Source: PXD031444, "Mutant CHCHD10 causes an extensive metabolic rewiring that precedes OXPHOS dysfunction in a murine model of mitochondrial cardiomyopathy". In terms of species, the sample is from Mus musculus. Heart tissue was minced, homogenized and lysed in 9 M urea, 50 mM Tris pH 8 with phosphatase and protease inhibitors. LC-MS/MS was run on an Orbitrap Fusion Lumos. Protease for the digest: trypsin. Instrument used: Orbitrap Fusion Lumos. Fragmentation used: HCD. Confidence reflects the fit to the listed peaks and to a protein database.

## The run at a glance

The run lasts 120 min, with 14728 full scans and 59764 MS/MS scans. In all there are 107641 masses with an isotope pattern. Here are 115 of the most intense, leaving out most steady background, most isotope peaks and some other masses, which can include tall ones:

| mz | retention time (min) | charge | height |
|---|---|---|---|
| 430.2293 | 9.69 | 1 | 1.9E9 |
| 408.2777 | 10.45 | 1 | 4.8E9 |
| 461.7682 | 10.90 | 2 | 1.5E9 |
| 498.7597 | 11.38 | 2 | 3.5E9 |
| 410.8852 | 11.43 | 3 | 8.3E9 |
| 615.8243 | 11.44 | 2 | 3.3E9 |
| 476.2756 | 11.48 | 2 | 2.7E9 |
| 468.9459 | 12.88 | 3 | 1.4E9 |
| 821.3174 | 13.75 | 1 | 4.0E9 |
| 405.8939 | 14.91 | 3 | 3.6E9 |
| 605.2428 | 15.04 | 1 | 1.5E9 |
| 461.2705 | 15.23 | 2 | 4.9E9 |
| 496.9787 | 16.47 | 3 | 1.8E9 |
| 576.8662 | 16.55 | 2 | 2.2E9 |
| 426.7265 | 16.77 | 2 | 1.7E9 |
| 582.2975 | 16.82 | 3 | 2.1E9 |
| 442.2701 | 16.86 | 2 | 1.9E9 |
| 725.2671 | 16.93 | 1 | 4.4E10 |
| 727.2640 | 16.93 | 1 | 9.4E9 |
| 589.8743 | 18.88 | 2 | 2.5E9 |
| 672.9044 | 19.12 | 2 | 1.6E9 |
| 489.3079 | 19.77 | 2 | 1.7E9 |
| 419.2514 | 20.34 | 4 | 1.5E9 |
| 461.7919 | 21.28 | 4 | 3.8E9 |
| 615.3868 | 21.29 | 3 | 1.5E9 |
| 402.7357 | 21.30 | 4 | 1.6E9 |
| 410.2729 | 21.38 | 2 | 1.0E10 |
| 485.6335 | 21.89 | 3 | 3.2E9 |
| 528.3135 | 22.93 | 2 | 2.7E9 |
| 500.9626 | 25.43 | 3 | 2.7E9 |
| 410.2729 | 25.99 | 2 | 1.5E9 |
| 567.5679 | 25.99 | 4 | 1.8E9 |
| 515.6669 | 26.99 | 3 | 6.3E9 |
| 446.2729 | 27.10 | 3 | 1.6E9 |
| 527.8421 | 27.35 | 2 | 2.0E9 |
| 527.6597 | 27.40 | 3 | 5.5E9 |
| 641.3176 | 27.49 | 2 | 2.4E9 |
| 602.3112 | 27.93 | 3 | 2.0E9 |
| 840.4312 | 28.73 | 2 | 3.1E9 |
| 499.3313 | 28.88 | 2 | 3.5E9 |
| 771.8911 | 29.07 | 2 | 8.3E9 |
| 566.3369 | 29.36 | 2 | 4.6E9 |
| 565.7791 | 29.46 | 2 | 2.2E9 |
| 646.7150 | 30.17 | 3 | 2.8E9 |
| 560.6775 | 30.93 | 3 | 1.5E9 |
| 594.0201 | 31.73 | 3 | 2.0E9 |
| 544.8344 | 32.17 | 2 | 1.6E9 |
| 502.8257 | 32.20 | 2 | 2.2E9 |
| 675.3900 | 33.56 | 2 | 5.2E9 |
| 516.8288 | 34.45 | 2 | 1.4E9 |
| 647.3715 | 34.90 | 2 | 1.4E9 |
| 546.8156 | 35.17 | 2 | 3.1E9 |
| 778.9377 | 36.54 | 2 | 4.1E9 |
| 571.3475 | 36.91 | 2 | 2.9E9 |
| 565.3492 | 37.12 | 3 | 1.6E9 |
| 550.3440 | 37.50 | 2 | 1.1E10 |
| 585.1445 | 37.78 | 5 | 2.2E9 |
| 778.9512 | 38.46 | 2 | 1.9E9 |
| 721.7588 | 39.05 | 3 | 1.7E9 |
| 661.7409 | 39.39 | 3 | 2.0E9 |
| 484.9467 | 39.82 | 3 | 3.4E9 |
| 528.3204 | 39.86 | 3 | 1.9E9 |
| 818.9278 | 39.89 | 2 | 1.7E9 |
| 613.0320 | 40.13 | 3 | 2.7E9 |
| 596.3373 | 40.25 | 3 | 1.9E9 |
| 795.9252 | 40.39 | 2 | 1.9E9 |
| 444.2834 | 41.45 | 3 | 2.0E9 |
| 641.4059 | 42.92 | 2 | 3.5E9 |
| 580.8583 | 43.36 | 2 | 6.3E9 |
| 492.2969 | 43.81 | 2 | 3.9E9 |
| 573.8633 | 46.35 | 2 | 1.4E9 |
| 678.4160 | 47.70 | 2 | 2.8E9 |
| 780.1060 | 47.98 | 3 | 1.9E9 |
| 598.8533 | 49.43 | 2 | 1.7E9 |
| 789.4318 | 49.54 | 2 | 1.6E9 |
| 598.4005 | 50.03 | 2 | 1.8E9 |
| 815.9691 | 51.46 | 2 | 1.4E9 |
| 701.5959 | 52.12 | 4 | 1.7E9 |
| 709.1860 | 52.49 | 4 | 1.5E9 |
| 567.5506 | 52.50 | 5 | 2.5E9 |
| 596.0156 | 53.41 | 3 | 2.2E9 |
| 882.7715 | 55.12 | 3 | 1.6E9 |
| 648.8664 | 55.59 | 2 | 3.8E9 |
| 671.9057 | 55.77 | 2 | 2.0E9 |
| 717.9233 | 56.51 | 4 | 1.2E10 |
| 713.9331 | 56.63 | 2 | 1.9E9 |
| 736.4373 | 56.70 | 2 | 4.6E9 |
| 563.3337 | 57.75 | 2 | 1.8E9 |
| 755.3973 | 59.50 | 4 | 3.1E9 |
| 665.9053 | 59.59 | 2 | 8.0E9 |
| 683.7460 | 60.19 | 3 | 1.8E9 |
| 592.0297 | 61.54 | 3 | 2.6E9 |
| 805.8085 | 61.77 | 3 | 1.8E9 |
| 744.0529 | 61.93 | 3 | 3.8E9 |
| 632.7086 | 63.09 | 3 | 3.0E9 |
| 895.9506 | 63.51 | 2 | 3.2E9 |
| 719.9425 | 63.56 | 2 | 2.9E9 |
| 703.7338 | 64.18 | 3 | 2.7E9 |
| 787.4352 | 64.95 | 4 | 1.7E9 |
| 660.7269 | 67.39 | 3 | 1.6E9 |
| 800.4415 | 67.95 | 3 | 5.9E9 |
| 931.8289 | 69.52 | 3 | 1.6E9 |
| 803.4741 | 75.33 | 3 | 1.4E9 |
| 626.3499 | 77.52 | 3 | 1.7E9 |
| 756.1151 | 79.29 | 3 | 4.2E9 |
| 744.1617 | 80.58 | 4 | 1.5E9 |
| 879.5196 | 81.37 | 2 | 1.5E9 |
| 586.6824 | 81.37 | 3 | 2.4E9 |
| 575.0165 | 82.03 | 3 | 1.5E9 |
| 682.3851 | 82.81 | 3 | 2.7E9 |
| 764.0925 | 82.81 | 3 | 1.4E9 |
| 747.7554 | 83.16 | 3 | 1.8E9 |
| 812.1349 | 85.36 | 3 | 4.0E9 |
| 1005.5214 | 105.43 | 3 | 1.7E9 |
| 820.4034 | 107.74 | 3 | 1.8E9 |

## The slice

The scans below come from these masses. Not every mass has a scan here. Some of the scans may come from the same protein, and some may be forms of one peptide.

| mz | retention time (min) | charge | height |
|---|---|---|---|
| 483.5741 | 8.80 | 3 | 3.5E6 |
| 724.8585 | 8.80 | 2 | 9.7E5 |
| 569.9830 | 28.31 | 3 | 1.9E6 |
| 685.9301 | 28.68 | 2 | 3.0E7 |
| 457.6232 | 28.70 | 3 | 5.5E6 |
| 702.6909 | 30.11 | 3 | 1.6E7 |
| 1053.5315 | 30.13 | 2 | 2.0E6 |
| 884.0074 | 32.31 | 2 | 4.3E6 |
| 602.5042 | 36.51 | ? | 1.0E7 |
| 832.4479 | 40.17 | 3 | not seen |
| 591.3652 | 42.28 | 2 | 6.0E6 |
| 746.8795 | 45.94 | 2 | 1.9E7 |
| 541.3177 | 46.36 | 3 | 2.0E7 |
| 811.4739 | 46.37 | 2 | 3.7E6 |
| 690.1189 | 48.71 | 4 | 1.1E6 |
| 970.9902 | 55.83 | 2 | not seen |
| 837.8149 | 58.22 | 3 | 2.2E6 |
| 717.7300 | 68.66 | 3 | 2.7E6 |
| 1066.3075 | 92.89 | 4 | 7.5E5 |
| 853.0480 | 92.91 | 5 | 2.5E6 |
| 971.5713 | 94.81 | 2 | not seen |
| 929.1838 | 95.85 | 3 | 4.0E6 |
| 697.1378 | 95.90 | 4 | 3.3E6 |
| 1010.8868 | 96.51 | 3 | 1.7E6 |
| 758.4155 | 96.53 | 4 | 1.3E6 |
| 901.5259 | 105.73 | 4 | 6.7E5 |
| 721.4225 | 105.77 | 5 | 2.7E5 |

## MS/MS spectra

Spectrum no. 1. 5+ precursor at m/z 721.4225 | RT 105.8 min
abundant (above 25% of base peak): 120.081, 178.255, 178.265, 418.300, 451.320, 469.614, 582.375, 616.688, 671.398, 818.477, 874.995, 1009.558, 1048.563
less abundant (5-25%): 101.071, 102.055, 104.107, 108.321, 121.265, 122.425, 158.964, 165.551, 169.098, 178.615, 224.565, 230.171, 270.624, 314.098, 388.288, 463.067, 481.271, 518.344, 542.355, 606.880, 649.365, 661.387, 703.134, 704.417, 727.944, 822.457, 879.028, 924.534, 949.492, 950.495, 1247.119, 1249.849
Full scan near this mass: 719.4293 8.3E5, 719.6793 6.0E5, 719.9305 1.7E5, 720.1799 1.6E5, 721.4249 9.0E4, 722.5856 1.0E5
Peak assignments: 451.320 = y1 +K(tmtpro); 542.355 = y4^2+ +AEK(tmtpro); 606.880 = y5^2+ +E; 671.398 = y6^2+ +E; 727.944 = y7^2+ +L; 518.344 = b4^2+; 582.375 = b5^2+ +Q; 874.995 = b10^2+; 924.534 = b11^2+ +V; 1009.558 = b13-H2O^2+; 101.071 = Imm-Q; 102.055 = Imm-E
Potential peptides:
#1 (tmtpro)-ANK(tmtpro)LQNELDNVSTLLEEAEK(tmtpro)K(tmtpro) (90%)

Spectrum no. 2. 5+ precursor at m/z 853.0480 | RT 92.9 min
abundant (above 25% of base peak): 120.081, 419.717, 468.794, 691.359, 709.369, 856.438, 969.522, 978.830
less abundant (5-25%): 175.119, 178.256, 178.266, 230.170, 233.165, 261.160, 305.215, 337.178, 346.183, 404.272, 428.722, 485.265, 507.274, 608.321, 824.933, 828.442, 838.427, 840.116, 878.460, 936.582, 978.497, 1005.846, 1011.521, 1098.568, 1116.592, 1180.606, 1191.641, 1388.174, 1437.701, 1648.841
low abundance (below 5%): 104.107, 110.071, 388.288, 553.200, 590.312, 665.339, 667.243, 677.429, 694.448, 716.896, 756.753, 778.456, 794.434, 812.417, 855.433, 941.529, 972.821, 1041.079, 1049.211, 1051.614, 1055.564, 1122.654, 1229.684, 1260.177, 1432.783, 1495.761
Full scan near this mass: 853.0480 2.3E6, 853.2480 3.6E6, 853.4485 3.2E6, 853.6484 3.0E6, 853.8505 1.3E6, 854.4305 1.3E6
Peak assignments: 175.119 = y1 +R; 694.448 = y3 +SK(tmtpro); 404.272 = y4^2+ +I; 936.582 = y5 +E; 468.794 = y5^2+; 1051.614 = y6 +D; 1122.654 = y7 +A; 1432.783 = y9 +FY; 716.896 = y9^2+; 1648.841 = y11 +SE; 824.933 = y11^2+; 1041.079 = y12^2+ +K(tmtpro); 794.434 = y14^3+ +NW; 840.116 = y15^3+ +H; 878.460 = y16^3+ +D; 978.497 = y19^3+ +GQD; 1011.521 = y20^3+ +V; 1049.211 = y21^3+ +L; 507.274 = b2 +(tmtpro)-SD; 608.321 = b3 +T; 709.369 = b4 +T; 856.438 = b5 +F; 969.522 = b6 +L; 1116.592 = b7 +F; 1229.684 = b8 +L; 677.429 = y3-NH3; 590.312 = b3-H2O; 691.359 = b4-H2O; 838.427 = b5-H2O; 828.442 = a5; 941.529 = a6; 233.165 = internal FL-CO; 261.160 = internal FL; 110.071 = Imm-H; 120.081 = Imm-F; 305.215 = intact tag; 978.830 = y19^3+ M+1
Potential peptides:
#1 (tmtpro)-SDTTFLFLVGQDDHNWK(tmtpro)SEFYADEISK(tmtpro)R (99%)

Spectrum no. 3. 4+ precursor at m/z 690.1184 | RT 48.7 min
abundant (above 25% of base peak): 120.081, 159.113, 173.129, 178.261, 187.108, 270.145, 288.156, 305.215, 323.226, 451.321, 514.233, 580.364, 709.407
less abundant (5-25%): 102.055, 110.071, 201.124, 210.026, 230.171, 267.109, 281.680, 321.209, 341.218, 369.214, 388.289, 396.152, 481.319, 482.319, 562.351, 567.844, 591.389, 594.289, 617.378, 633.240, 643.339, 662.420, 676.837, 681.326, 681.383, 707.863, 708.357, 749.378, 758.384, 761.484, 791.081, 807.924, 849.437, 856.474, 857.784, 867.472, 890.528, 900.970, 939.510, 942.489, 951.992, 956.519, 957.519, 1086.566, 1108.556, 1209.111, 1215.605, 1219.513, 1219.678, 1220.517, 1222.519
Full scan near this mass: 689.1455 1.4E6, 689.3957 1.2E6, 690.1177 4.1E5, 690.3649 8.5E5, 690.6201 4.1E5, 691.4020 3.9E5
Peak assignments: 451.321 = y1 +K(tmtpro); 580.364 = y2 +E; 709.407 = y3 +E; 856.474 = y4 +F; 957.519 = y5 +T; 1086.566 = y6 +E; 1215.605 = y7 +E; 676.837 = y8^2+ +H; 791.081 = y14^3+; 857.784 = y16^3+ +TV; 187.108 = b2 +SV; 288.156 = b3 +T; 900.970 = b13^2+; 562.351 = y2-H2O; 281.680 = y2-H2O^2+; 939.510 = y5-H2O; 270.145 = b3-H2O; 369.214 = b4-H2O; 942.489 = b14-H2O^2+; 159.113 = a2; 173.129 = internal VT-CO; 201.124 = internal VT; 267.109 = internal EH; 396.152 = internal EEH; 662.420 = internal TQK(tmtpro); 761.484 = internal VTQK(tmtpro); 102.055 = Imm-E; 110.071 = Imm-H; 120.081 = Imm-F; 305.215 = intact tag
Potential peptides:
#1 SVTVTQK(tmtpro)VEEHEETFEEK(tmtpro) (99%)

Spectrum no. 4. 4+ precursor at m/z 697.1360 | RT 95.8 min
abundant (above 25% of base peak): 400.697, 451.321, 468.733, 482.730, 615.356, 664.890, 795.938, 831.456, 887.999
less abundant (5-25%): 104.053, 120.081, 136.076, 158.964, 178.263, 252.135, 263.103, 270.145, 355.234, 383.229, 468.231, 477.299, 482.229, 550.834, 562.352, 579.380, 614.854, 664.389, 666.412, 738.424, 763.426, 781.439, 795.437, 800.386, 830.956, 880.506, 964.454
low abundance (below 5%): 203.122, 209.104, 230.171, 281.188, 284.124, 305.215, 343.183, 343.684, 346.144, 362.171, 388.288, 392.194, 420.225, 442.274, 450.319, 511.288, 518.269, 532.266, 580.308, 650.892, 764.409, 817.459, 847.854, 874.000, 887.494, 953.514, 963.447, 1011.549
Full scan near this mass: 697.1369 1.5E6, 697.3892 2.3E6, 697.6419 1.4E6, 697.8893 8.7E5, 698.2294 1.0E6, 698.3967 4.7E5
Peak assignments: 451.321 = y1 +K(tmtpro); 579.380 = y2 +Q; 666.412 = y3 +S; 781.439 = y4 +D; 880.506 = y5 +V; 1011.549 = y6 +M; 477.299 = b3^2+ +(tmtpro)-K(tmtpro)TD; 550.834 = b4^2+ +F; 615.356 = b5^2+ +E; 664.890 = b6^2+ +V; 738.424 = b7^2+ +F; 795.938 = b8^2+ +D; 831.456 = b9^2+ +A; 887.999 = b10^2+ +L; 953.514 = b11^2+ +M; 562.352 = y2-NH3; 763.426 = y4-H2O; 764.409 = y4-NH3; 263.103 = internal DF; 346.144 = internal MVD; 362.171 = internal VFD; 104.053 = Imm-M; 120.081 = Imm-F; 305.215 = intact tag
Potential peptides:
#1 (tmtpro)-K(tmtpro)TDFEVFDALMVDSQK(tmtpro) (99%)

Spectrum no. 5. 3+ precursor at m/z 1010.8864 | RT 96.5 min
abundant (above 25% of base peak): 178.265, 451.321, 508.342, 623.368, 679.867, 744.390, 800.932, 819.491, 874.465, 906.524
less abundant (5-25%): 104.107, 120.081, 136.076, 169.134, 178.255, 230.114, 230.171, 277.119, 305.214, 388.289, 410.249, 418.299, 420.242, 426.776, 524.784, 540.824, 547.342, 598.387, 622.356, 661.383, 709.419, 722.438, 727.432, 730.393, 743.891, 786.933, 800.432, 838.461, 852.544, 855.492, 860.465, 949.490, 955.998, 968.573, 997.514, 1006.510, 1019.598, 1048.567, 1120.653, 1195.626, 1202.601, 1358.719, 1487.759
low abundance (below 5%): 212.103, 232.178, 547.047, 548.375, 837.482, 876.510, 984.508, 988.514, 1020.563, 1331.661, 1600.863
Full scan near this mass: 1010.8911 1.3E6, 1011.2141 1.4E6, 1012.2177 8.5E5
Peak assignments: 451.321 = y1 +K(tmtpro); 508.342 = y2 +G; 623.368 = y3 +D; 722.438 = y4 +V; 819.491 = y5 +P; 410.249 = y5^2+; 906.524 = y6 +S; 1019.598 = y7 +L; 1120.653 = y8 +T; 420.242 = b1 +(tmtpro)-D; 852.544 = b2 +K(tmtpro); 426.776 = b2^2+; 540.824 = b4^2+ +PM; 622.356 = b5^2+ +Y; 1358.719 = b6 +D; 679.867 = b6^2+; 1487.759 = b7 +E; 744.390 = b7^2+; 1600.863 = b8 +I; 800.932 = b8^2+; 874.465 = b9^2+ +F; 955.998 = b10^2+ +Y; 997.514 = b11-H2O^2+; 1195.626 = b15-H2O^2+; 120.081 = Imm-F; 136.076 = Imm-Y; 305.214 = intact tag
Potential peptides:
#1 (tmtpro)-DK(tmtpro)PMYDEIFYTLSPVDGK(tmtpro) (99%)
Looks chimeric with: (tmtpro)-IEGGSSNVFSM(ox)FEQTQIQEFK(tmtpro), 3+, precursor 1010.85. Ions: 547.342 = b2; 598.387 = y2; 661.383 = b4; 727.432 = y3; 855.492 = y4; 949.490 = b7; 968.573 = y5; 1048.567 = b8

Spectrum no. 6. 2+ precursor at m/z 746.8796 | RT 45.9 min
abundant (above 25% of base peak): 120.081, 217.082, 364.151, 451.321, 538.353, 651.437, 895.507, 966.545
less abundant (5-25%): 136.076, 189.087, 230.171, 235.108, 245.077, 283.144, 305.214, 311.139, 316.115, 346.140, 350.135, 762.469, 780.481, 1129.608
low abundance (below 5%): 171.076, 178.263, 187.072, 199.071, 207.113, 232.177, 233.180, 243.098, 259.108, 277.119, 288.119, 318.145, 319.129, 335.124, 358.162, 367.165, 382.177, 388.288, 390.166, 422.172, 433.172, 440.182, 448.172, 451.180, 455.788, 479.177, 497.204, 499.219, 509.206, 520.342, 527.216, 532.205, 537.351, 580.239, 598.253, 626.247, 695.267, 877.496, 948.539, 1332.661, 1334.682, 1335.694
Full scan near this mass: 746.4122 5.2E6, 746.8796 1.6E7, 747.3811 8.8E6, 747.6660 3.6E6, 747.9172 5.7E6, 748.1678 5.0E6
Peak assignments: 451.321 = y1 +K(tmtpro); 538.353 = y2 +S; 651.437 = y3 +I; 780.481 = y4 +E; 895.507 = y5 +D; 966.545 = y6 +A; 1129.608 = y7 +Y; 217.082 = b2 +SE; 364.151 = b3 +F; 527.216 = b4 +Y; 598.253 = b5 +A; 520.342 = y2-H2O; 762.469 = y4-H2O; 877.496 = y5-H2O; 948.539 = y6-H2O; 199.071 = b2-H2O; 346.140 = b3-H2O; 509.206 = b4-H2O; 580.239 = b5-H2O; 695.267 = b6-H2O; 189.087 = a2; 499.219 = a4; 187.072 = internal AD; 207.113 = internal YA-CO; 235.108 = internal YA; 245.077 = internal DE; 259.108 = internal EF-H2O; 277.119 = internal EF; 283.144 = internal FY-CO; 311.139 = internal FY; 316.115 = internal ADE; 350.135 = internal YAD; 358.162 = internal DEI; 382.177 = internal FYA; 422.172 = internal EFY-H2O; 440.182 = internal EFY; 479.177 = internal YADE; 497.204 = internal FYAD; 120.081 = Imm-F; 136.076 = Imm-Y; 305.214 = intact tag
Potential peptides:
#1 SEFYADEISK(tmtpro) (99%)

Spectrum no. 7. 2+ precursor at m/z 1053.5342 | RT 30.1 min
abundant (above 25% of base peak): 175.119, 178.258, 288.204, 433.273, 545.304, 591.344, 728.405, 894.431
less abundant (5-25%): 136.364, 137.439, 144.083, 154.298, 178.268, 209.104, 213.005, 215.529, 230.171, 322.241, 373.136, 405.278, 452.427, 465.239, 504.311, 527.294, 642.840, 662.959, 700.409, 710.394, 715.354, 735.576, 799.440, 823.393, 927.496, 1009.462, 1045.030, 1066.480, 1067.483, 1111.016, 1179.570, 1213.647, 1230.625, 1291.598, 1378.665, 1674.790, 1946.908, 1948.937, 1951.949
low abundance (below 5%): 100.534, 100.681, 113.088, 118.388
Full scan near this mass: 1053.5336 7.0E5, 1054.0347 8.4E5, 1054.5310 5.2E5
Peak assignments: 175.119 = y1 +R; 288.204 = y2 +I; 545.304 = y4 +QE; 823.393 = y6 +YD; 894.431 = y7 +A; 1009.462 = y8 +D; 1066.480 = y9 +G; 1179.570 = y10 +L; 1378.665 = y12 +AQ; 433.273 = b1 +(tmtpro)-Q; 504.311 = b2 +A; 591.344 = b3 +S; 728.405 = b4 +H; 799.440 = b5 +A; 927.496 = b6 +Q; 527.294 = y4-H2O; 710.394 = b4-H2O; 715.354 = b11-NH3^2+; 405.278 = a1; 700.409 = a4; 1045.030 = parent-NH3^2+; 209.104 = internal HA; 373.136 = internal DQE; 1067.483 = y9 M+1
Potential peptides:
#1 (tmtpro)-QASHAQLGDAYDQEIR (99%)

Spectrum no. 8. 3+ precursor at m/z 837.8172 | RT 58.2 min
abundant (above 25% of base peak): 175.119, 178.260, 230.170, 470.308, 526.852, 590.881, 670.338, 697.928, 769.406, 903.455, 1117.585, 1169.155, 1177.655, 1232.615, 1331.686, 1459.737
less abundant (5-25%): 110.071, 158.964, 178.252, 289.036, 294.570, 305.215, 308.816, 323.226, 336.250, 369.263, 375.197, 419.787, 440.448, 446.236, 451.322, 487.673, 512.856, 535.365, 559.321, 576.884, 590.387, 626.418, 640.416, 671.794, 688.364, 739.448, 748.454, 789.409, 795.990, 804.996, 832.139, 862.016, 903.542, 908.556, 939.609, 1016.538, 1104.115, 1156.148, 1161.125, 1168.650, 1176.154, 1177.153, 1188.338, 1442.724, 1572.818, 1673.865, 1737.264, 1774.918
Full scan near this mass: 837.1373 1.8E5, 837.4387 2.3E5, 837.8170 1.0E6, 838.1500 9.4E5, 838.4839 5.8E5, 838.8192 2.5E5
Peak assignments: 175.119 = y1 +R; 375.197 = y3 +AE; 446.236 = y4 +A; 559.321 = y5 +L; 688.364 = y6 +E; 789.409 = y7 +T; 903.455 = y8 +N; 1016.538 = y9 +L; 1117.585 = y10 +T; 1232.615 = y11 +D; 1331.686 = y12 +V; 1459.737 = y13 +Q; 1572.818 = y14 +L; 1673.865 = y15 +T; 1774.918 = y16 +T; 369.263 = b1^2+ +(tmtpro)-K(tmtpro); 419.787 = b2^2+ +T; 939.609 = b3 +T; 470.308 = b3^2+; 526.852 = b4^2+ +L; 590.881 = b5^2+ +Q; 640.416 = b6^2+ +V; 697.928 = b7^2+ +D; 748.454 = b8^2+ +T; 804.996 = b9^2+ +L; 862.016 = b10^2+ +N; 1169.155 = b16^2+; 1442.724 = y13-NH3; 739.448 = b8-H2O^2+; 795.990 = b9-H2O^2+; 903.542 = b11-H2O^2+; 832.139 = parent-NH3^3+; 305.215 = intact tag
Potential peptides:
#1 (tmtpro)-K(tmtpro)TTLQVDTLNTELAAER (99%)

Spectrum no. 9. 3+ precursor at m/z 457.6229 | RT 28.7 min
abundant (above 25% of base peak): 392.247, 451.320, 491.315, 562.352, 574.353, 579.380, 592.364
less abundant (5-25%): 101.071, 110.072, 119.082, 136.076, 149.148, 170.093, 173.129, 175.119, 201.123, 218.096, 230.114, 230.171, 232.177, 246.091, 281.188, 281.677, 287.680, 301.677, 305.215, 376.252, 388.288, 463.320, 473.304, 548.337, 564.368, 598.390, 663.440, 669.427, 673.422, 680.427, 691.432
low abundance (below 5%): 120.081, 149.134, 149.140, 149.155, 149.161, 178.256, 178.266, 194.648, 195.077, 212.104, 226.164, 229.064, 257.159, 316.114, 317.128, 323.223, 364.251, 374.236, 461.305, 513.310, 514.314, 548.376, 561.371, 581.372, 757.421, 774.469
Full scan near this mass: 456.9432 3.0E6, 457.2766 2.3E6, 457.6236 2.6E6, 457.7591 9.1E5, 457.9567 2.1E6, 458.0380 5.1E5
Peak assignments: 451.320 = y1 +K(tmtpro); 226.164 = y1^2+; 579.380 = y2 +Q; 680.427 = y3 +T; 392.247 = b1 +(tmtpro)-S; 491.315 = b2 +V; 592.364 = b3 +T; 691.432 = b4 +V; 561.371 = y2-H2O; 562.352 = y2-NH3; 281.677 = y2-NH3^2+; 473.304 = b2-H2O; 574.353 = b3-H2O; 673.422 = b4-H2O; 774.469 = b5-H2O; 364.251 = a1; 463.320 = a2; 564.368 = a3; 663.440 = a4; 173.129 = internal VT-CO; 201.123 = internal VT; 212.104 = internal TQ-H2O; 230.114 = internal TQ; 101.071 = Imm-Q; 305.215 = intact tag
Potential peptides:
#1 (tmtpro)-SVTVTQK(tmtpro) (99%)

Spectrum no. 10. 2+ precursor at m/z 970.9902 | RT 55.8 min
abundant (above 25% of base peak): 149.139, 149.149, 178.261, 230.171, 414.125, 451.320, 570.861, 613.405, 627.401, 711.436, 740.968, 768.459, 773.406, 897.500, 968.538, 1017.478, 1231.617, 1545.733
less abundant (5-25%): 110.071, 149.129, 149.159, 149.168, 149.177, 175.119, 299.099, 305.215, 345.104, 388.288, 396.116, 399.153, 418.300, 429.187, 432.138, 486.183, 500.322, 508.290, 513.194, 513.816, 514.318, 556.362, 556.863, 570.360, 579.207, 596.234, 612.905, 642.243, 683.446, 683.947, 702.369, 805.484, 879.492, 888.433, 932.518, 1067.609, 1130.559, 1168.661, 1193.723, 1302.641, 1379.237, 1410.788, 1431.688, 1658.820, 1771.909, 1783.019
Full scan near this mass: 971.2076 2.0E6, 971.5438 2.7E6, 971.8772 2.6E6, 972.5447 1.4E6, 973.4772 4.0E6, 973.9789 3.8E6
Peak assignments: 451.320 = y1 +K(tmtpro); 711.436 = y3 +PY; 768.459 = y4 +G; 897.500 = y5 +E; 968.538 = y6 +A; 1067.609 = y7 +V; 1168.661 = y8 +T; 1410.788 = y10 +EL; 345.104 = b3 +DDN; 432.138 = b4 +S; 879.492 = y5-H2O; 414.125 = b4-H2O; 513.194 = b5-H2O; 642.243 = b6-H2O; 305.215 = intact tag
Potential peptides:
#1 DDNSVELTVAEGPYK(tmtpro) (99%)

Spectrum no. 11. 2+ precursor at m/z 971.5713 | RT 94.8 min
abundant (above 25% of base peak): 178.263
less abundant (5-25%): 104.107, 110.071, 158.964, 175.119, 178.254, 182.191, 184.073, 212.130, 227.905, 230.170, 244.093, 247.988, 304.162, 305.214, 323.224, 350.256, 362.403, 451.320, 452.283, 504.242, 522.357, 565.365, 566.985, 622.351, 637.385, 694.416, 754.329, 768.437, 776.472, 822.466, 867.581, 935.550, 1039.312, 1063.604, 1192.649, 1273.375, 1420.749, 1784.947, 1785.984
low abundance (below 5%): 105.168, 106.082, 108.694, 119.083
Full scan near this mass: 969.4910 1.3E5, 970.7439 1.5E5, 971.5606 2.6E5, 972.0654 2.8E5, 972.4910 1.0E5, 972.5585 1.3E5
Peak assignments: 451.320 = y1 +K(tmtpro); 522.357 = y2 +A; 637.385 = y3 +D; 452.283 = b1 +(tmtpro)-F; 565.365 = b2 +L; 694.416 = b3 +E; 822.466 = b4 +Q; 935.550 = b5 +L; 1063.604 = b6 +Q; 1192.649 = b7 +E; 1420.749 = b9 +LD; 305.214 = intact tag
Potential peptides:
#1 (tmtpro)-FLEQLQELDAK(tmtpro) (90%)

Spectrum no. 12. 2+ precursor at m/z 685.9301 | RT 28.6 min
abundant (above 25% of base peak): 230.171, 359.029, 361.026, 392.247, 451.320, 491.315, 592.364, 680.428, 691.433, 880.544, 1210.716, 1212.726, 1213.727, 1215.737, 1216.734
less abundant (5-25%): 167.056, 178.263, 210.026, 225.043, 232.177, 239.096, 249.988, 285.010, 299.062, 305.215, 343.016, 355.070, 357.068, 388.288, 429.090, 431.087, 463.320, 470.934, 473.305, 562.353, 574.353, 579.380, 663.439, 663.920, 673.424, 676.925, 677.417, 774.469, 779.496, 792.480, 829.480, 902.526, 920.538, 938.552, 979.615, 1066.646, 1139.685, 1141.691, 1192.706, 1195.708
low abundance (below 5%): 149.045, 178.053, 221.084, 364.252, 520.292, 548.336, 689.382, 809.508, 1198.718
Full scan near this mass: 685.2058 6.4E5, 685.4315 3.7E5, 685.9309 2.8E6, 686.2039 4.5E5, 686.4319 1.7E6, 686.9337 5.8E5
The same neutral mass as scan 9, in a different charge state and at about the same time. The peaks in common include scan 9's b1, b2, b3, b4, y1, y2 and y3.
Peak assignments: 451.320 = y1 +K(tmtpro); 579.380 = y2 +Q; 680.428 = y3 +T; 779.496 = y4 +V; 880.544 = y5 +T; 979.615 = y6 +V; 392.247 = b1 +(tmtpro)-S; 491.315 = b2 +V; 592.364 = b3 +T; 691.433 = b4 +V; 792.480 = b5 +T; 920.538 = b6 +Q; 562.353 = y2-NH3; 473.305 = b2-H2O; 574.353 = b3-H2O; 673.424 = b4-H2O; 774.469 = b5-H2O; 902.526 = b6-H2O; 364.252 = a1; 463.320 = a2; 663.439 = a4; 676.925 = parent-H2O^2+; 677.417 = parent-NH3^2+; 305.215 = intact tag
Potential peptides:
#1 (tmtpro)-SVTVTQK(tmtpro) (99%)

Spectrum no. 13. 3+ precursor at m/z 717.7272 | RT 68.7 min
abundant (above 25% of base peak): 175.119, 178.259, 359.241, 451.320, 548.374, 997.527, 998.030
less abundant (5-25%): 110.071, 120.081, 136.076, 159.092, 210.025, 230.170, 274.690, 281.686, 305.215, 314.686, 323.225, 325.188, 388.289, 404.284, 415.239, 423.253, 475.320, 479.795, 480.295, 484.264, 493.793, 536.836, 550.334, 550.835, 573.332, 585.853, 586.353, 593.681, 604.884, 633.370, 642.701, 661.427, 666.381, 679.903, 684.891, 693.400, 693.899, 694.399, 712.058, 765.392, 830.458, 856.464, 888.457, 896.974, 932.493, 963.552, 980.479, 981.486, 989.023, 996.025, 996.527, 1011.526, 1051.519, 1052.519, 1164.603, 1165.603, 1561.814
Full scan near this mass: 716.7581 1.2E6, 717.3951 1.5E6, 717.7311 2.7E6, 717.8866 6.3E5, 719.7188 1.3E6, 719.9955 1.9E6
Peak assignments: 175.119 = y1 +R; 359.241 = y3 +AI; 765.392 = y6 +YQD; 980.479 = y8 +SQ; 1051.519 = y9 +A; 1164.603 = y10 +L; 493.793 = b5^2+; 550.334 = b6^2+ +L; 585.853 = b7^2+ +A; 693.400 = b9^2+ +SQ; 573.332 = b2-NH3; 856.464 = b4-NH3; 684.891 = b9-NH3^2+; 136.076 = Imm-Y; 159.092 = Imm-W; 305.215 = intact tag; 550.835 = b6^2+ M+1; 586.353 = b7^2+ M+1; 693.899 = b9^2+ M+1; 694.399 = b9^2+ M+2; 981.486 = y8 M+1; 1052.519 = y9 M+1; 1165.603 = y10 M+1
Potential peptides:
#1 (tmtpro)-REPWLLASQYQDAIR as its M+1 isotope (90%)

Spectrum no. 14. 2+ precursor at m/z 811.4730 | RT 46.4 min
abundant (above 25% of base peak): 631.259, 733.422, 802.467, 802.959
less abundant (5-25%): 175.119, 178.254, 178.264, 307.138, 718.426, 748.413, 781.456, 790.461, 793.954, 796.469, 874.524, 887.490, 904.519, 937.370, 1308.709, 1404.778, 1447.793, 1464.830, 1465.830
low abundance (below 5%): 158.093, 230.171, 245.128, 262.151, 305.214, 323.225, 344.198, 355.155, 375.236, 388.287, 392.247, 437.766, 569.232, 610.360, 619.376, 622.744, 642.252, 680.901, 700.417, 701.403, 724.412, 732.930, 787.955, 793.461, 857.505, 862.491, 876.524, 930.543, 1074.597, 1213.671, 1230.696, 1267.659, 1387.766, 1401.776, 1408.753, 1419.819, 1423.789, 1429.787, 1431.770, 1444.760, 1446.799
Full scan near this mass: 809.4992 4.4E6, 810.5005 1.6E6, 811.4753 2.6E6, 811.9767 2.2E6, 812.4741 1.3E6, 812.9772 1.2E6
Peak assignments: 175.119 = y1 +R; 262.151 = y2 +S; 375.236 = y3 +L; 718.426 = y6 +PFV; 874.524 = y7 +R; 437.766 = y7^2+; 1230.696 = y11; 392.247 = b1 +(tmtpro)-S; 619.376 = b4 +GGI; 748.413 = b5 +E; 904.519 = b6 +R; 680.901 = b10^2+; 724.412 = b11^2+ +S; 158.093 = y1-NH3; 245.128 = y2-NH3; 700.417 = y6-H2O; 701.403 = y6-NH3; 857.505 = y7-NH3; 1213.671 = y11-NH3; 887.490 = b6-NH3; 876.524 = a6; 802.467 = parent-H2O^2+; 802.959 = parent-NH3^2+; 344.198 = internal PFV; 305.214 = intact tag
Potential peptides:
#1 (tmtpro)-SGGIERPFVLSR (99%)

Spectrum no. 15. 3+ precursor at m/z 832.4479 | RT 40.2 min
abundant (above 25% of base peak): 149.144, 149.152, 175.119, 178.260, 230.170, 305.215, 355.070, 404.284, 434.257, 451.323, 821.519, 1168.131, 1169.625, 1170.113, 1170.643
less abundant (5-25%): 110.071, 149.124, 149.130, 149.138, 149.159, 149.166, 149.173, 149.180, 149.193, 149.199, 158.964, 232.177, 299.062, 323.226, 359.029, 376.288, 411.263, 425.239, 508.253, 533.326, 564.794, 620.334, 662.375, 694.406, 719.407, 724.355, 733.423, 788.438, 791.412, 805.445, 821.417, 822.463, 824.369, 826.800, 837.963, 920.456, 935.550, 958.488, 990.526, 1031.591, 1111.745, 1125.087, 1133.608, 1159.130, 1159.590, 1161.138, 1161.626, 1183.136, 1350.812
Peak assignments: 451.323 = y1 +K(tmtpro); 694.406 = y3 +NE; 822.463 = y4 +Q; 935.550 = y5 +L; 788.438 = y10^2+; 404.284 = b1 +(tmtpro)-V; 533.326 = b2 +E; 662.375 = b3 +E; 791.412 = b4 +E; 920.456 = b5 +E; 724.355 = b9^2+; 958.488 = b13^2+; 805.445 = y4-NH3; 376.288 = a1; 305.215 = intact tag
Potential peptides:
#1 (tmtpro)-VEEEEERNQILQNEK(tmtpro) (99%)

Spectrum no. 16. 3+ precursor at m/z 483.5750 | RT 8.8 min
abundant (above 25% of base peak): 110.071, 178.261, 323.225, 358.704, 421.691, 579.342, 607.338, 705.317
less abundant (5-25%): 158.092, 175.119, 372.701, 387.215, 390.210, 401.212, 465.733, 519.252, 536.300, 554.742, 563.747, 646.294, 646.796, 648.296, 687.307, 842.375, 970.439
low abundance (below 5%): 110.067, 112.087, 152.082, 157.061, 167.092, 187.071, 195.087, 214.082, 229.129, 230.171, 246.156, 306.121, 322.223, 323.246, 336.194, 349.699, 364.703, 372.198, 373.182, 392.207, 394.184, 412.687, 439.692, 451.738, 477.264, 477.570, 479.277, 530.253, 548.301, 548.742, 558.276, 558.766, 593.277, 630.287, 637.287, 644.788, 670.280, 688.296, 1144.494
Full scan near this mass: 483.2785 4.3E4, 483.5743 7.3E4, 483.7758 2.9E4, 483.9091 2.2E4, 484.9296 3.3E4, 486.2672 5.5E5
Peak assignments: 175.119 = y1 +R; 246.156 = y2 +A; 390.210 = y4 +GS; 519.252 = y5 +E; 648.296 = y6 +E; 705.317 = y7 +G; 842.375 = y8 +H; 421.691 = y8^2+; 970.439 = y10 +GA; 479.277 = b2 +(tmtpro)-SS; 536.300 = b3 +G; 607.338 = b4 +A; 372.701 = b5^2+ +H; 401.212 = b6^2+ +G; 465.733 = b7^2+ +E; 530.253 = b8^2+ +E; 558.766 = b9^2+ +G; 158.092 = y1-NH3; 229.129 = y2-NH3; 372.198 = y4-H2O; 373.182 = y4-NH3; 630.287 = y6-H2O; 687.307 = y7-H2O; 688.296 = y7-NH3; 412.687 = y8-H2O^2+; 392.207 = b6-H2O^2+; 593.277 = b10-H2O^2+; 579.342 = a4; 477.570 = parent-H2O^3+; 167.092 = internal HG-CO; 187.071 = internal GE; 195.087 = internal HG; 110.071 = Imm-H; 112.087 = Imm-R-NH3
Potential peptides:
#1 (tmtpro)-SSGAHGEEGSAR (99%)

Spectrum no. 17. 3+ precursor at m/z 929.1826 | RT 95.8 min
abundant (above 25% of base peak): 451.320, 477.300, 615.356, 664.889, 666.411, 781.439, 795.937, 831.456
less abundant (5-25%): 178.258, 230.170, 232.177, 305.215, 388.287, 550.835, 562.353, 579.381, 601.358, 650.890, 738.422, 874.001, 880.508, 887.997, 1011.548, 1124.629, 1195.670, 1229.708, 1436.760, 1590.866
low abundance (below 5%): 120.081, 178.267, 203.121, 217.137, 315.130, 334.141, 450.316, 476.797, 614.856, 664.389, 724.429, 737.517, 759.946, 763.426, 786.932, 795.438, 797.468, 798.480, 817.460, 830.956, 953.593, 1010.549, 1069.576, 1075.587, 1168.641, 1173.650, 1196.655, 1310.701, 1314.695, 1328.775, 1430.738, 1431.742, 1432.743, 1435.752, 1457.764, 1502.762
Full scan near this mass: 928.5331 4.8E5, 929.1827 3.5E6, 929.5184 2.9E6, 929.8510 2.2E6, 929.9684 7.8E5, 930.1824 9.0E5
Same neutral mass as scan 4, at another charge and at about the same time. The peaks in common include scan 4's b9^2+, b10^2+, y1, y2, y3, y4, y5 and y6.
Peak assignments: 451.320 = y1 +K(tmtpro); 579.381 = y2 +Q; 666.411 = y3 +S; 781.439 = y4 +D; 880.508 = y5 +V; 1011.548 = y6 +M; 1124.629 = y7 +L; 1195.670 = y8 +A; 1310.701 = y9 +D; 1457.764 = y10 +F; 737.517 = b1 +(tmtpro)-K(tmtpro); 953.593 = b3 +TD; 477.300 = b3^2+; 550.835 = b4^2+ +F; 1229.708 = b5 +E; 615.356 = b5^2+; 1328.775 = b6 +V; 664.889 = b6^2+; 738.422 = b7^2+ +F; 1590.866 = b8 +D; 795.937 = b8^2+; 831.456 = b9^2+ +A; 887.997 = b10^2+ +L; 562.353 = y2-NH3; 763.426 = y4-H2O; 786.932 = b8-H2O^2+; 334.141 = internal FDA; 120.081 = Imm-F; 305.215 = intact tag
Potential peptides:
#1 (tmtpro)-K(tmtpro)TDFEVFDALMVDSQK(tmtpro) (99%)

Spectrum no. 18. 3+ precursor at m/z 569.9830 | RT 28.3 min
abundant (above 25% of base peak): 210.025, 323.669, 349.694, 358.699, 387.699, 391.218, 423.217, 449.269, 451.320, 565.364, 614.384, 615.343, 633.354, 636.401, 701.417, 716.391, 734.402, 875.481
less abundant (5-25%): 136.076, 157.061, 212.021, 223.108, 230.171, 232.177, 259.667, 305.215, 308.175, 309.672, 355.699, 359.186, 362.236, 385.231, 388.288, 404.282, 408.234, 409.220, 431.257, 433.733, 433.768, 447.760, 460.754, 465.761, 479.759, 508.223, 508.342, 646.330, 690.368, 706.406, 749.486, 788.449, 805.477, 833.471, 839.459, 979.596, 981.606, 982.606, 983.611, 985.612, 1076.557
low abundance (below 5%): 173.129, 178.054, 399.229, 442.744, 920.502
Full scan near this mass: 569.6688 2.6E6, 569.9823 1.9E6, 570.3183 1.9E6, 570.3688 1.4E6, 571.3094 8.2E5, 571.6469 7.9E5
Peak assignments: 451.320 = y1 +K(tmtpro); 614.384 = y2 +Y; 701.417 = y3 +S; 788.449 = y4 +S; 875.481 = y5 +S; 362.236 = b1 +(tmtpro)-G; 449.269 = b2 +S; 633.354 = b4 +PS; 734.402 = b5 +T; 833.471 = b6 +V; 920.502 = b7 +S; 431.257 = b2-H2O; 615.343 = b4-H2O; 716.391 = b5-H2O; 1076.557 = b9-H2O; 706.406 = a5; 805.477 = a6; 136.076 = Imm-Y; 305.215 = intact tag
Potential peptides:
#1 (tmtpro)-GSPSTVSSSYK(tmtpro) (90%)
Looks chimeric with: (tmtpro)-M(ox)GHAGAIIAGGK(tmtpro), 3+, precursor 569.67. Ions: 508.342 = y2; 565.364 = y3; 636.401 = y4; 646.330 = b3; 749.486 = y5

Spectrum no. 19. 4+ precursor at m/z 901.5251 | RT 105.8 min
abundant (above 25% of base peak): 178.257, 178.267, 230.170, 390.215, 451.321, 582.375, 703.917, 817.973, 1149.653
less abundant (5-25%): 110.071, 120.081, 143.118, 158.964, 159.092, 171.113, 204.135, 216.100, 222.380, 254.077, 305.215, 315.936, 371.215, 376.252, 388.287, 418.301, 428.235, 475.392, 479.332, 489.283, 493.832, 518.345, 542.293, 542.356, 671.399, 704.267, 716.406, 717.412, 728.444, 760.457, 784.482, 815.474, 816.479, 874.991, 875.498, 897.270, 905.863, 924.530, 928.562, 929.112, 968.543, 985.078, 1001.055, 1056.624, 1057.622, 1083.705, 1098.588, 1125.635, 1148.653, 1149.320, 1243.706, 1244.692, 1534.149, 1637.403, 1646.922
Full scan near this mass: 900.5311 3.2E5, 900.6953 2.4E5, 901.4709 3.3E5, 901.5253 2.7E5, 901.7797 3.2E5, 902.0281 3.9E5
The same neutral mass as scan 1, at another charge and at about the same time. Shared peaks include that scan's b4^2+, b5^2+, b10^2+, b11^2+, y1, y4^2+ and y6^2+.
Peak assignments: 451.321 = y1 +K(tmtpro); 1083.705 = y4 +AEK(tmtpro); 542.356 = y4^2+; 671.399 = y6^2+ +EE; 784.482 = y8^2+ +LL; 985.078 = y12^2+; 376.252 = b1 +(tmtpro)-A; 518.345 = b4^2+ +NK(tmtpro)L; 582.375 = b5^2+ +Q; 703.917 = b7^2+ +NE; 760.457 = b8^2+ +L; 817.973 = b9^2+ +D; 874.991 = b10^2+ +N; 924.530 = b11^2+ +V; 897.270 = parent-NH3^4+; 305.215 = intact tag; 875.498 = b10^2+ M+1
Potential peptides:
#1 (tmtpro)-ANK(tmtpro)LQNELDNVSTLLEEAEK(tmtpro)K(tmtpro) (99%)

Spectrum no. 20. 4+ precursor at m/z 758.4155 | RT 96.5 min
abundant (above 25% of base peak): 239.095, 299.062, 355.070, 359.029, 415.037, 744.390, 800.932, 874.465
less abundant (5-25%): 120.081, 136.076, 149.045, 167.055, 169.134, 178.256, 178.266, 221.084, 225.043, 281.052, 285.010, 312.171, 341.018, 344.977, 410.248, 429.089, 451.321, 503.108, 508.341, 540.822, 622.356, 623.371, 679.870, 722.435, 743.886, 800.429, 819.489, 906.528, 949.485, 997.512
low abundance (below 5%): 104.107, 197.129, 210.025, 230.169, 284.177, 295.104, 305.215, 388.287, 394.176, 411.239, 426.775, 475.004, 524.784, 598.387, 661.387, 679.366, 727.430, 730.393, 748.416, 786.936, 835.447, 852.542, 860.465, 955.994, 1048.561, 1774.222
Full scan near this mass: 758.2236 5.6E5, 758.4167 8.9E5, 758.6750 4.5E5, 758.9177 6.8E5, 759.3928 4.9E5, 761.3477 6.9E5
Same neutral mass as scan 5, in a different charge state and at about the same time. Shared peaks include that scan's b10^2+, y1, y2, y3, y4, y5, y5^2+ and y6.
Peak assignments: 451.321 = y1 +K(tmtpro); 508.341 = y2 +G; 623.371 = y3 +D; 722.435 = y4 +V; 819.489 = y5 +P; 410.248 = y5^2+; 906.528 = y6 +S; 852.542 = b2 +(tmtpro)-DK(tmtpro); 426.775 = b2^2+; 540.822 = b4^2+ +PM; 622.356 = b5^2+ +Y; 679.870 = b6^2+ +D; 744.390 = b7^2+ +E; 800.932 = b8^2+ +I; 874.465 = b9^2+ +F; 955.994 = b10^2+ +Y; 997.512 = b11-H2O^2+; 120.081 = Imm-F; 136.076 = Imm-Y; 305.215 = intact tag
Potential peptides:
#1 (tmtpro)-DK(tmtpro)PMYDEIFYTLSPVDGK(tmtpro) (99%)

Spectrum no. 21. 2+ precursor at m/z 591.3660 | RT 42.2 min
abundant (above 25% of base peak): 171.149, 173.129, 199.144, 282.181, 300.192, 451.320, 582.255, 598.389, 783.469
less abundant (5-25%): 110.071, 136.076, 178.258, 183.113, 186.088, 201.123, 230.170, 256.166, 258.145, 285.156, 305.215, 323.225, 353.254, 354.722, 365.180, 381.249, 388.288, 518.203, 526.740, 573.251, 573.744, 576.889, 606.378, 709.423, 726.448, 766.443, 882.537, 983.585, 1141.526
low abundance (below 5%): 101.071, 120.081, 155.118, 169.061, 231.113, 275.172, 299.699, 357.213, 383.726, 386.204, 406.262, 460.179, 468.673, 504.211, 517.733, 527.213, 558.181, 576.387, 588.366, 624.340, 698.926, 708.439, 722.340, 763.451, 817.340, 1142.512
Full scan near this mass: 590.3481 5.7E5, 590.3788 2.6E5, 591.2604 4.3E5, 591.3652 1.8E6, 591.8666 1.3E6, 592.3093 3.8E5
Peak assignments: 451.320 = y1 +K(tmtpro); 598.389 = y2 +F; 726.448 = y3 +Q; 783.469 = y4 +G; 882.537 = y5 +V; 983.585 = y6 +T; 199.144 = b2 +VV; 300.192 = b3 +T; 708.439 = y3-H2O; 709.423 = y3-NH3; 766.443 = y4-NH3; 383.726 = y4-NH3^2+; 282.181 = b3-H2O; 381.249 = b4-H2O; 171.149 = a2; 173.129 = internal VT-CO; 183.113 = internal VT-H2O; 186.088 = internal GQ; 201.123 = internal VT; 258.145 = internal TVG; 285.156 = internal VGQ; 357.213 = internal VTVG; 386.204 = internal TVGQ; 101.071 = Imm-Q; 120.081 = Imm-F; 305.215 = intact tag
Potential peptides:
#1 VVTVGQFK(tmtpro) (99%)

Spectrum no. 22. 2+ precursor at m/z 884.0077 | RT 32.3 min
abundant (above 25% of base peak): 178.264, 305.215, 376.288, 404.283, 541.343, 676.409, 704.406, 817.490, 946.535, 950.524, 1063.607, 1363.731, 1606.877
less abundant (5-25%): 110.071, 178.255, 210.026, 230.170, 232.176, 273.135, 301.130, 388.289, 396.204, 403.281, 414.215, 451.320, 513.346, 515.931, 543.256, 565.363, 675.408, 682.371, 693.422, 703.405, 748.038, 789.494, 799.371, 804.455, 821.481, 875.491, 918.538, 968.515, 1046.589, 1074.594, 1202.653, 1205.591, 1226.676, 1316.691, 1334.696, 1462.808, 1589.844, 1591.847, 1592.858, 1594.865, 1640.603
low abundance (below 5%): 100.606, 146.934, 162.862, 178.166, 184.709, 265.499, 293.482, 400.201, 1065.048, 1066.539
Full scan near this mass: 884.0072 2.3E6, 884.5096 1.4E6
Peak assignments: 451.320 = y1 +K(tmtpro); 565.363 = y2 +N; 693.422 = y3 +Q; 821.481 = y4 +Q; 950.524 = y5 +E; 1063.607 = y6 +L; 1226.676 = y7 +Y; 1363.731 = y8 +H; 682.371 = y8^2+; 404.283 = b1 +(tmtpro)-V; 541.343 = b2 +H; 704.406 = b3 +Y; 817.490 = b4 +L; 946.535 = b5 +E; 1074.594 = b6 +Q; 1202.653 = b7 +Q; 1316.691 = b8 +N; 675.408 = y3-H2O; 804.455 = y4-NH3; 1046.589 = y6-NH3; 376.288 = a1; 513.346 = a2; 676.409 = a3; 789.494 = a4; 918.538 = a5; 875.491 = parent-NH3^2+; 273.135 = internal HY-CO; 301.130 = internal HY; 414.215 = internal HYL; 543.256 = internal HYLE; 110.071 = Imm-H; 305.215 = intact tag
Potential peptides:
#1 (tmtpro)-VHYLEQQNK(tmtpro) (99%)

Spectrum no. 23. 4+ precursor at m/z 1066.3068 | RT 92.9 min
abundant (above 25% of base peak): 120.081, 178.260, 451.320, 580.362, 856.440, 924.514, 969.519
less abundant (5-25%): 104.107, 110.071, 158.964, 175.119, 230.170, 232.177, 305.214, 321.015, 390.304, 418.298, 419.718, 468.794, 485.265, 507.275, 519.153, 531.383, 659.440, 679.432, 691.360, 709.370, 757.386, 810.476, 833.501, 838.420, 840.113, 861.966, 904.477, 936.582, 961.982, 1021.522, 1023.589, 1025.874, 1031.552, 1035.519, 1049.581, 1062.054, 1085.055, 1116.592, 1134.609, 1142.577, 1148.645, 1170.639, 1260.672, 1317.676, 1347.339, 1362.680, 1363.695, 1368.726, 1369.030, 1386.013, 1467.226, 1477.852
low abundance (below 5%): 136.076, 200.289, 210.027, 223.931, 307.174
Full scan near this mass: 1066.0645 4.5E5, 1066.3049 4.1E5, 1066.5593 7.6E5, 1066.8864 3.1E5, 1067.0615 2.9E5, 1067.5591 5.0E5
Peak assignments: 175.119 = y1 +R; 936.582 = y5; 468.794 = y5^2+; 840.113 = y15^3+; 1467.226 = y19^2+; 507.275 = b2 +(tmtpro)-SD; 709.370 = b4 +TT; 856.440 = b5 +F; 969.519 = b6 +L; 1116.592 = b7 +F; 691.360 = b4-H2O; 838.420 = b5-H2O; 110.071 = Imm-H; 120.081 = Imm-F; 136.076 = Imm-Y; 305.214 = intact tag
Potential peptides:
#1 (tmtpro)-SDTTFLFLVGQDDHNWK(tmtpro)SEFYADEISK(tmtpro)R as its M+1 isotope (50%)
#2 (tmtpro)-SDTTFLFLVGQDDHN(deam)WK(tmtpro)SEFYADEISK(tmtpro)R (40%)
The 1 Da shift has two readings: isotope or deamidation.

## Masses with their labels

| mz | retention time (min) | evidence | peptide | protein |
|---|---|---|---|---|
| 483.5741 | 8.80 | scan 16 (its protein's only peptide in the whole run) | (tmtpro)-SSGAHGEEGSAR | Cox6a1 (rests on one peptide) |
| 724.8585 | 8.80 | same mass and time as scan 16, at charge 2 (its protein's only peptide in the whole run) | (tmtpro)-SSGAHGEEGSAR | Cox6a1 (rests on one peptide) |
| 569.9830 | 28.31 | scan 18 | (tmtpro)-GSPSTVSSSYK(tmtpro) | Nefm |
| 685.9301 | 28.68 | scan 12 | (tmtpro)-SVTVTQK(tmtpro) | Nefm |
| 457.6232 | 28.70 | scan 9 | (tmtpro)-SVTVTQK(tmtpro) | Nefm |
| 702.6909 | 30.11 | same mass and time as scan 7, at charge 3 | (tmtpro)-QASHAQLGDAYDQEIR | Nefm |
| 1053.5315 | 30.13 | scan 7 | (tmtpro)-QASHAQLGDAYDQEIR | Nefm |
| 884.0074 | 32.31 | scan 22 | (tmtpro)-VHYLEQQNK(tmtpro) | Nefm |
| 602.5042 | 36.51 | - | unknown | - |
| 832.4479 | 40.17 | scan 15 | (tmtpro)-VEEEEERNQILQNEK(tmtpro) | Myh10 |
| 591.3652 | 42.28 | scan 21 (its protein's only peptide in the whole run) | VVTVGQFK(tmtpro) | Vps29 (rests on one peptide) |
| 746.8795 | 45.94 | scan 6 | SEFYADEISK(tmtpro) | Acot2 (or a close relative) |
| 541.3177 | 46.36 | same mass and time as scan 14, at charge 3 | (tmtpro)-SGGIERPFVLSR | Ganab |
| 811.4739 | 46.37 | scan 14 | (tmtpro)-SGGIERPFVLSR | Ganab |
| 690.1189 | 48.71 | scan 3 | SVTVTQK(tmtpro)VEEHEETFEEK(tmtpro) | Nefm |
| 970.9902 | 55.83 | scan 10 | DDNSVELTVAEGPYK(tmtpro) | Ganab |
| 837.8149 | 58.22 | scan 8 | (tmtpro)-K(tmtpro)TTLQVDTLNTELAAER | Myh10 |
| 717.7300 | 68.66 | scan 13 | (tmtpro)-REPWLLASQYQDAIR as its M+1 isotope | Ganab |
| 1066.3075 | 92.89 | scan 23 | (tmtpro)-SDTTFLFLVGQDDHNWK(tmtpro)SEFYADEISK(tmtpro)R as its M+1 isotope (uncertain) | Acot2 (or a close relative) |
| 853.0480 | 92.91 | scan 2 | (tmtpro)-SDTTFLFLVGQDDHNWK(tmtpro)SEFYADEISK(tmtpro)R | Acot2 (or a close relative) |
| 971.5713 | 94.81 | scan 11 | (tmtpro)-FLEQLQELDAK(tmtpro) | Vps52 |
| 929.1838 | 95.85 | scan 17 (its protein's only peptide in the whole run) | (tmtpro)-K(tmtpro)TDFEVFDALMVDSQK(tmtpro) | Prkab1 (rests on one peptide) |
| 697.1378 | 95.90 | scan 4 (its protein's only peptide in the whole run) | (tmtpro)-K(tmtpro)TDFEVFDALMVDSQK(tmtpro) | Prkab1 (rests on one peptide) |
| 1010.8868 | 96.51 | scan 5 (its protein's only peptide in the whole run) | (tmtpro)-DK(tmtpro)PMYDEIFYTLSPVDGK(tmtpro) | Ehd3 (rests on one peptide) |
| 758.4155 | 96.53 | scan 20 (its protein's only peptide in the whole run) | (tmtpro)-DK(tmtpro)PMYDEIFYTLSPVDGK(tmtpro) | Ehd3 (rests on one peptide) |
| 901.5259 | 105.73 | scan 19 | (tmtpro)-ANK(tmtpro)LQNELDNVSTLLEEAEK(tmtpro)K(tmtpro) | Myh10 |
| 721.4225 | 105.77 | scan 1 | (tmtpro)-ANK(tmtpro)LQNELDNVSTLLEEAEK(tmtpro)K(tmtpro) | Myh10 |

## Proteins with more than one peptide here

- Scans 1, 8, 15 and 19: 3 peptides of Myosin-10 (Myh10, Q61879). These scans cover residues 931-945, 1282-1302 and 1761-1777 of its 1976 residues.
- Scans 2, 6 and 23: 2 peptides of Acyl-coenzyme A thioesterase 2, mitochondrial (Acot2, Q9QYR9). These scans cover residues 353-380 of its 453 residues. Each could also come from a close relative.
- Scans 3, 7, 9, 12, 18 and 22: 5 peptides of Neurofilament medium polypeptide (Nefm, P08553). These scans cover residues 43-53, 117-125, 138-153 and 808-825 of its 848 residues.
- Scans 10, 13 and 14: 3 peptides of Neutral alpha-glucosidase AB (Ganab, Q8BHN3). These scans cover residues 134-148, 591-602 and 684-698 of its 944 residues.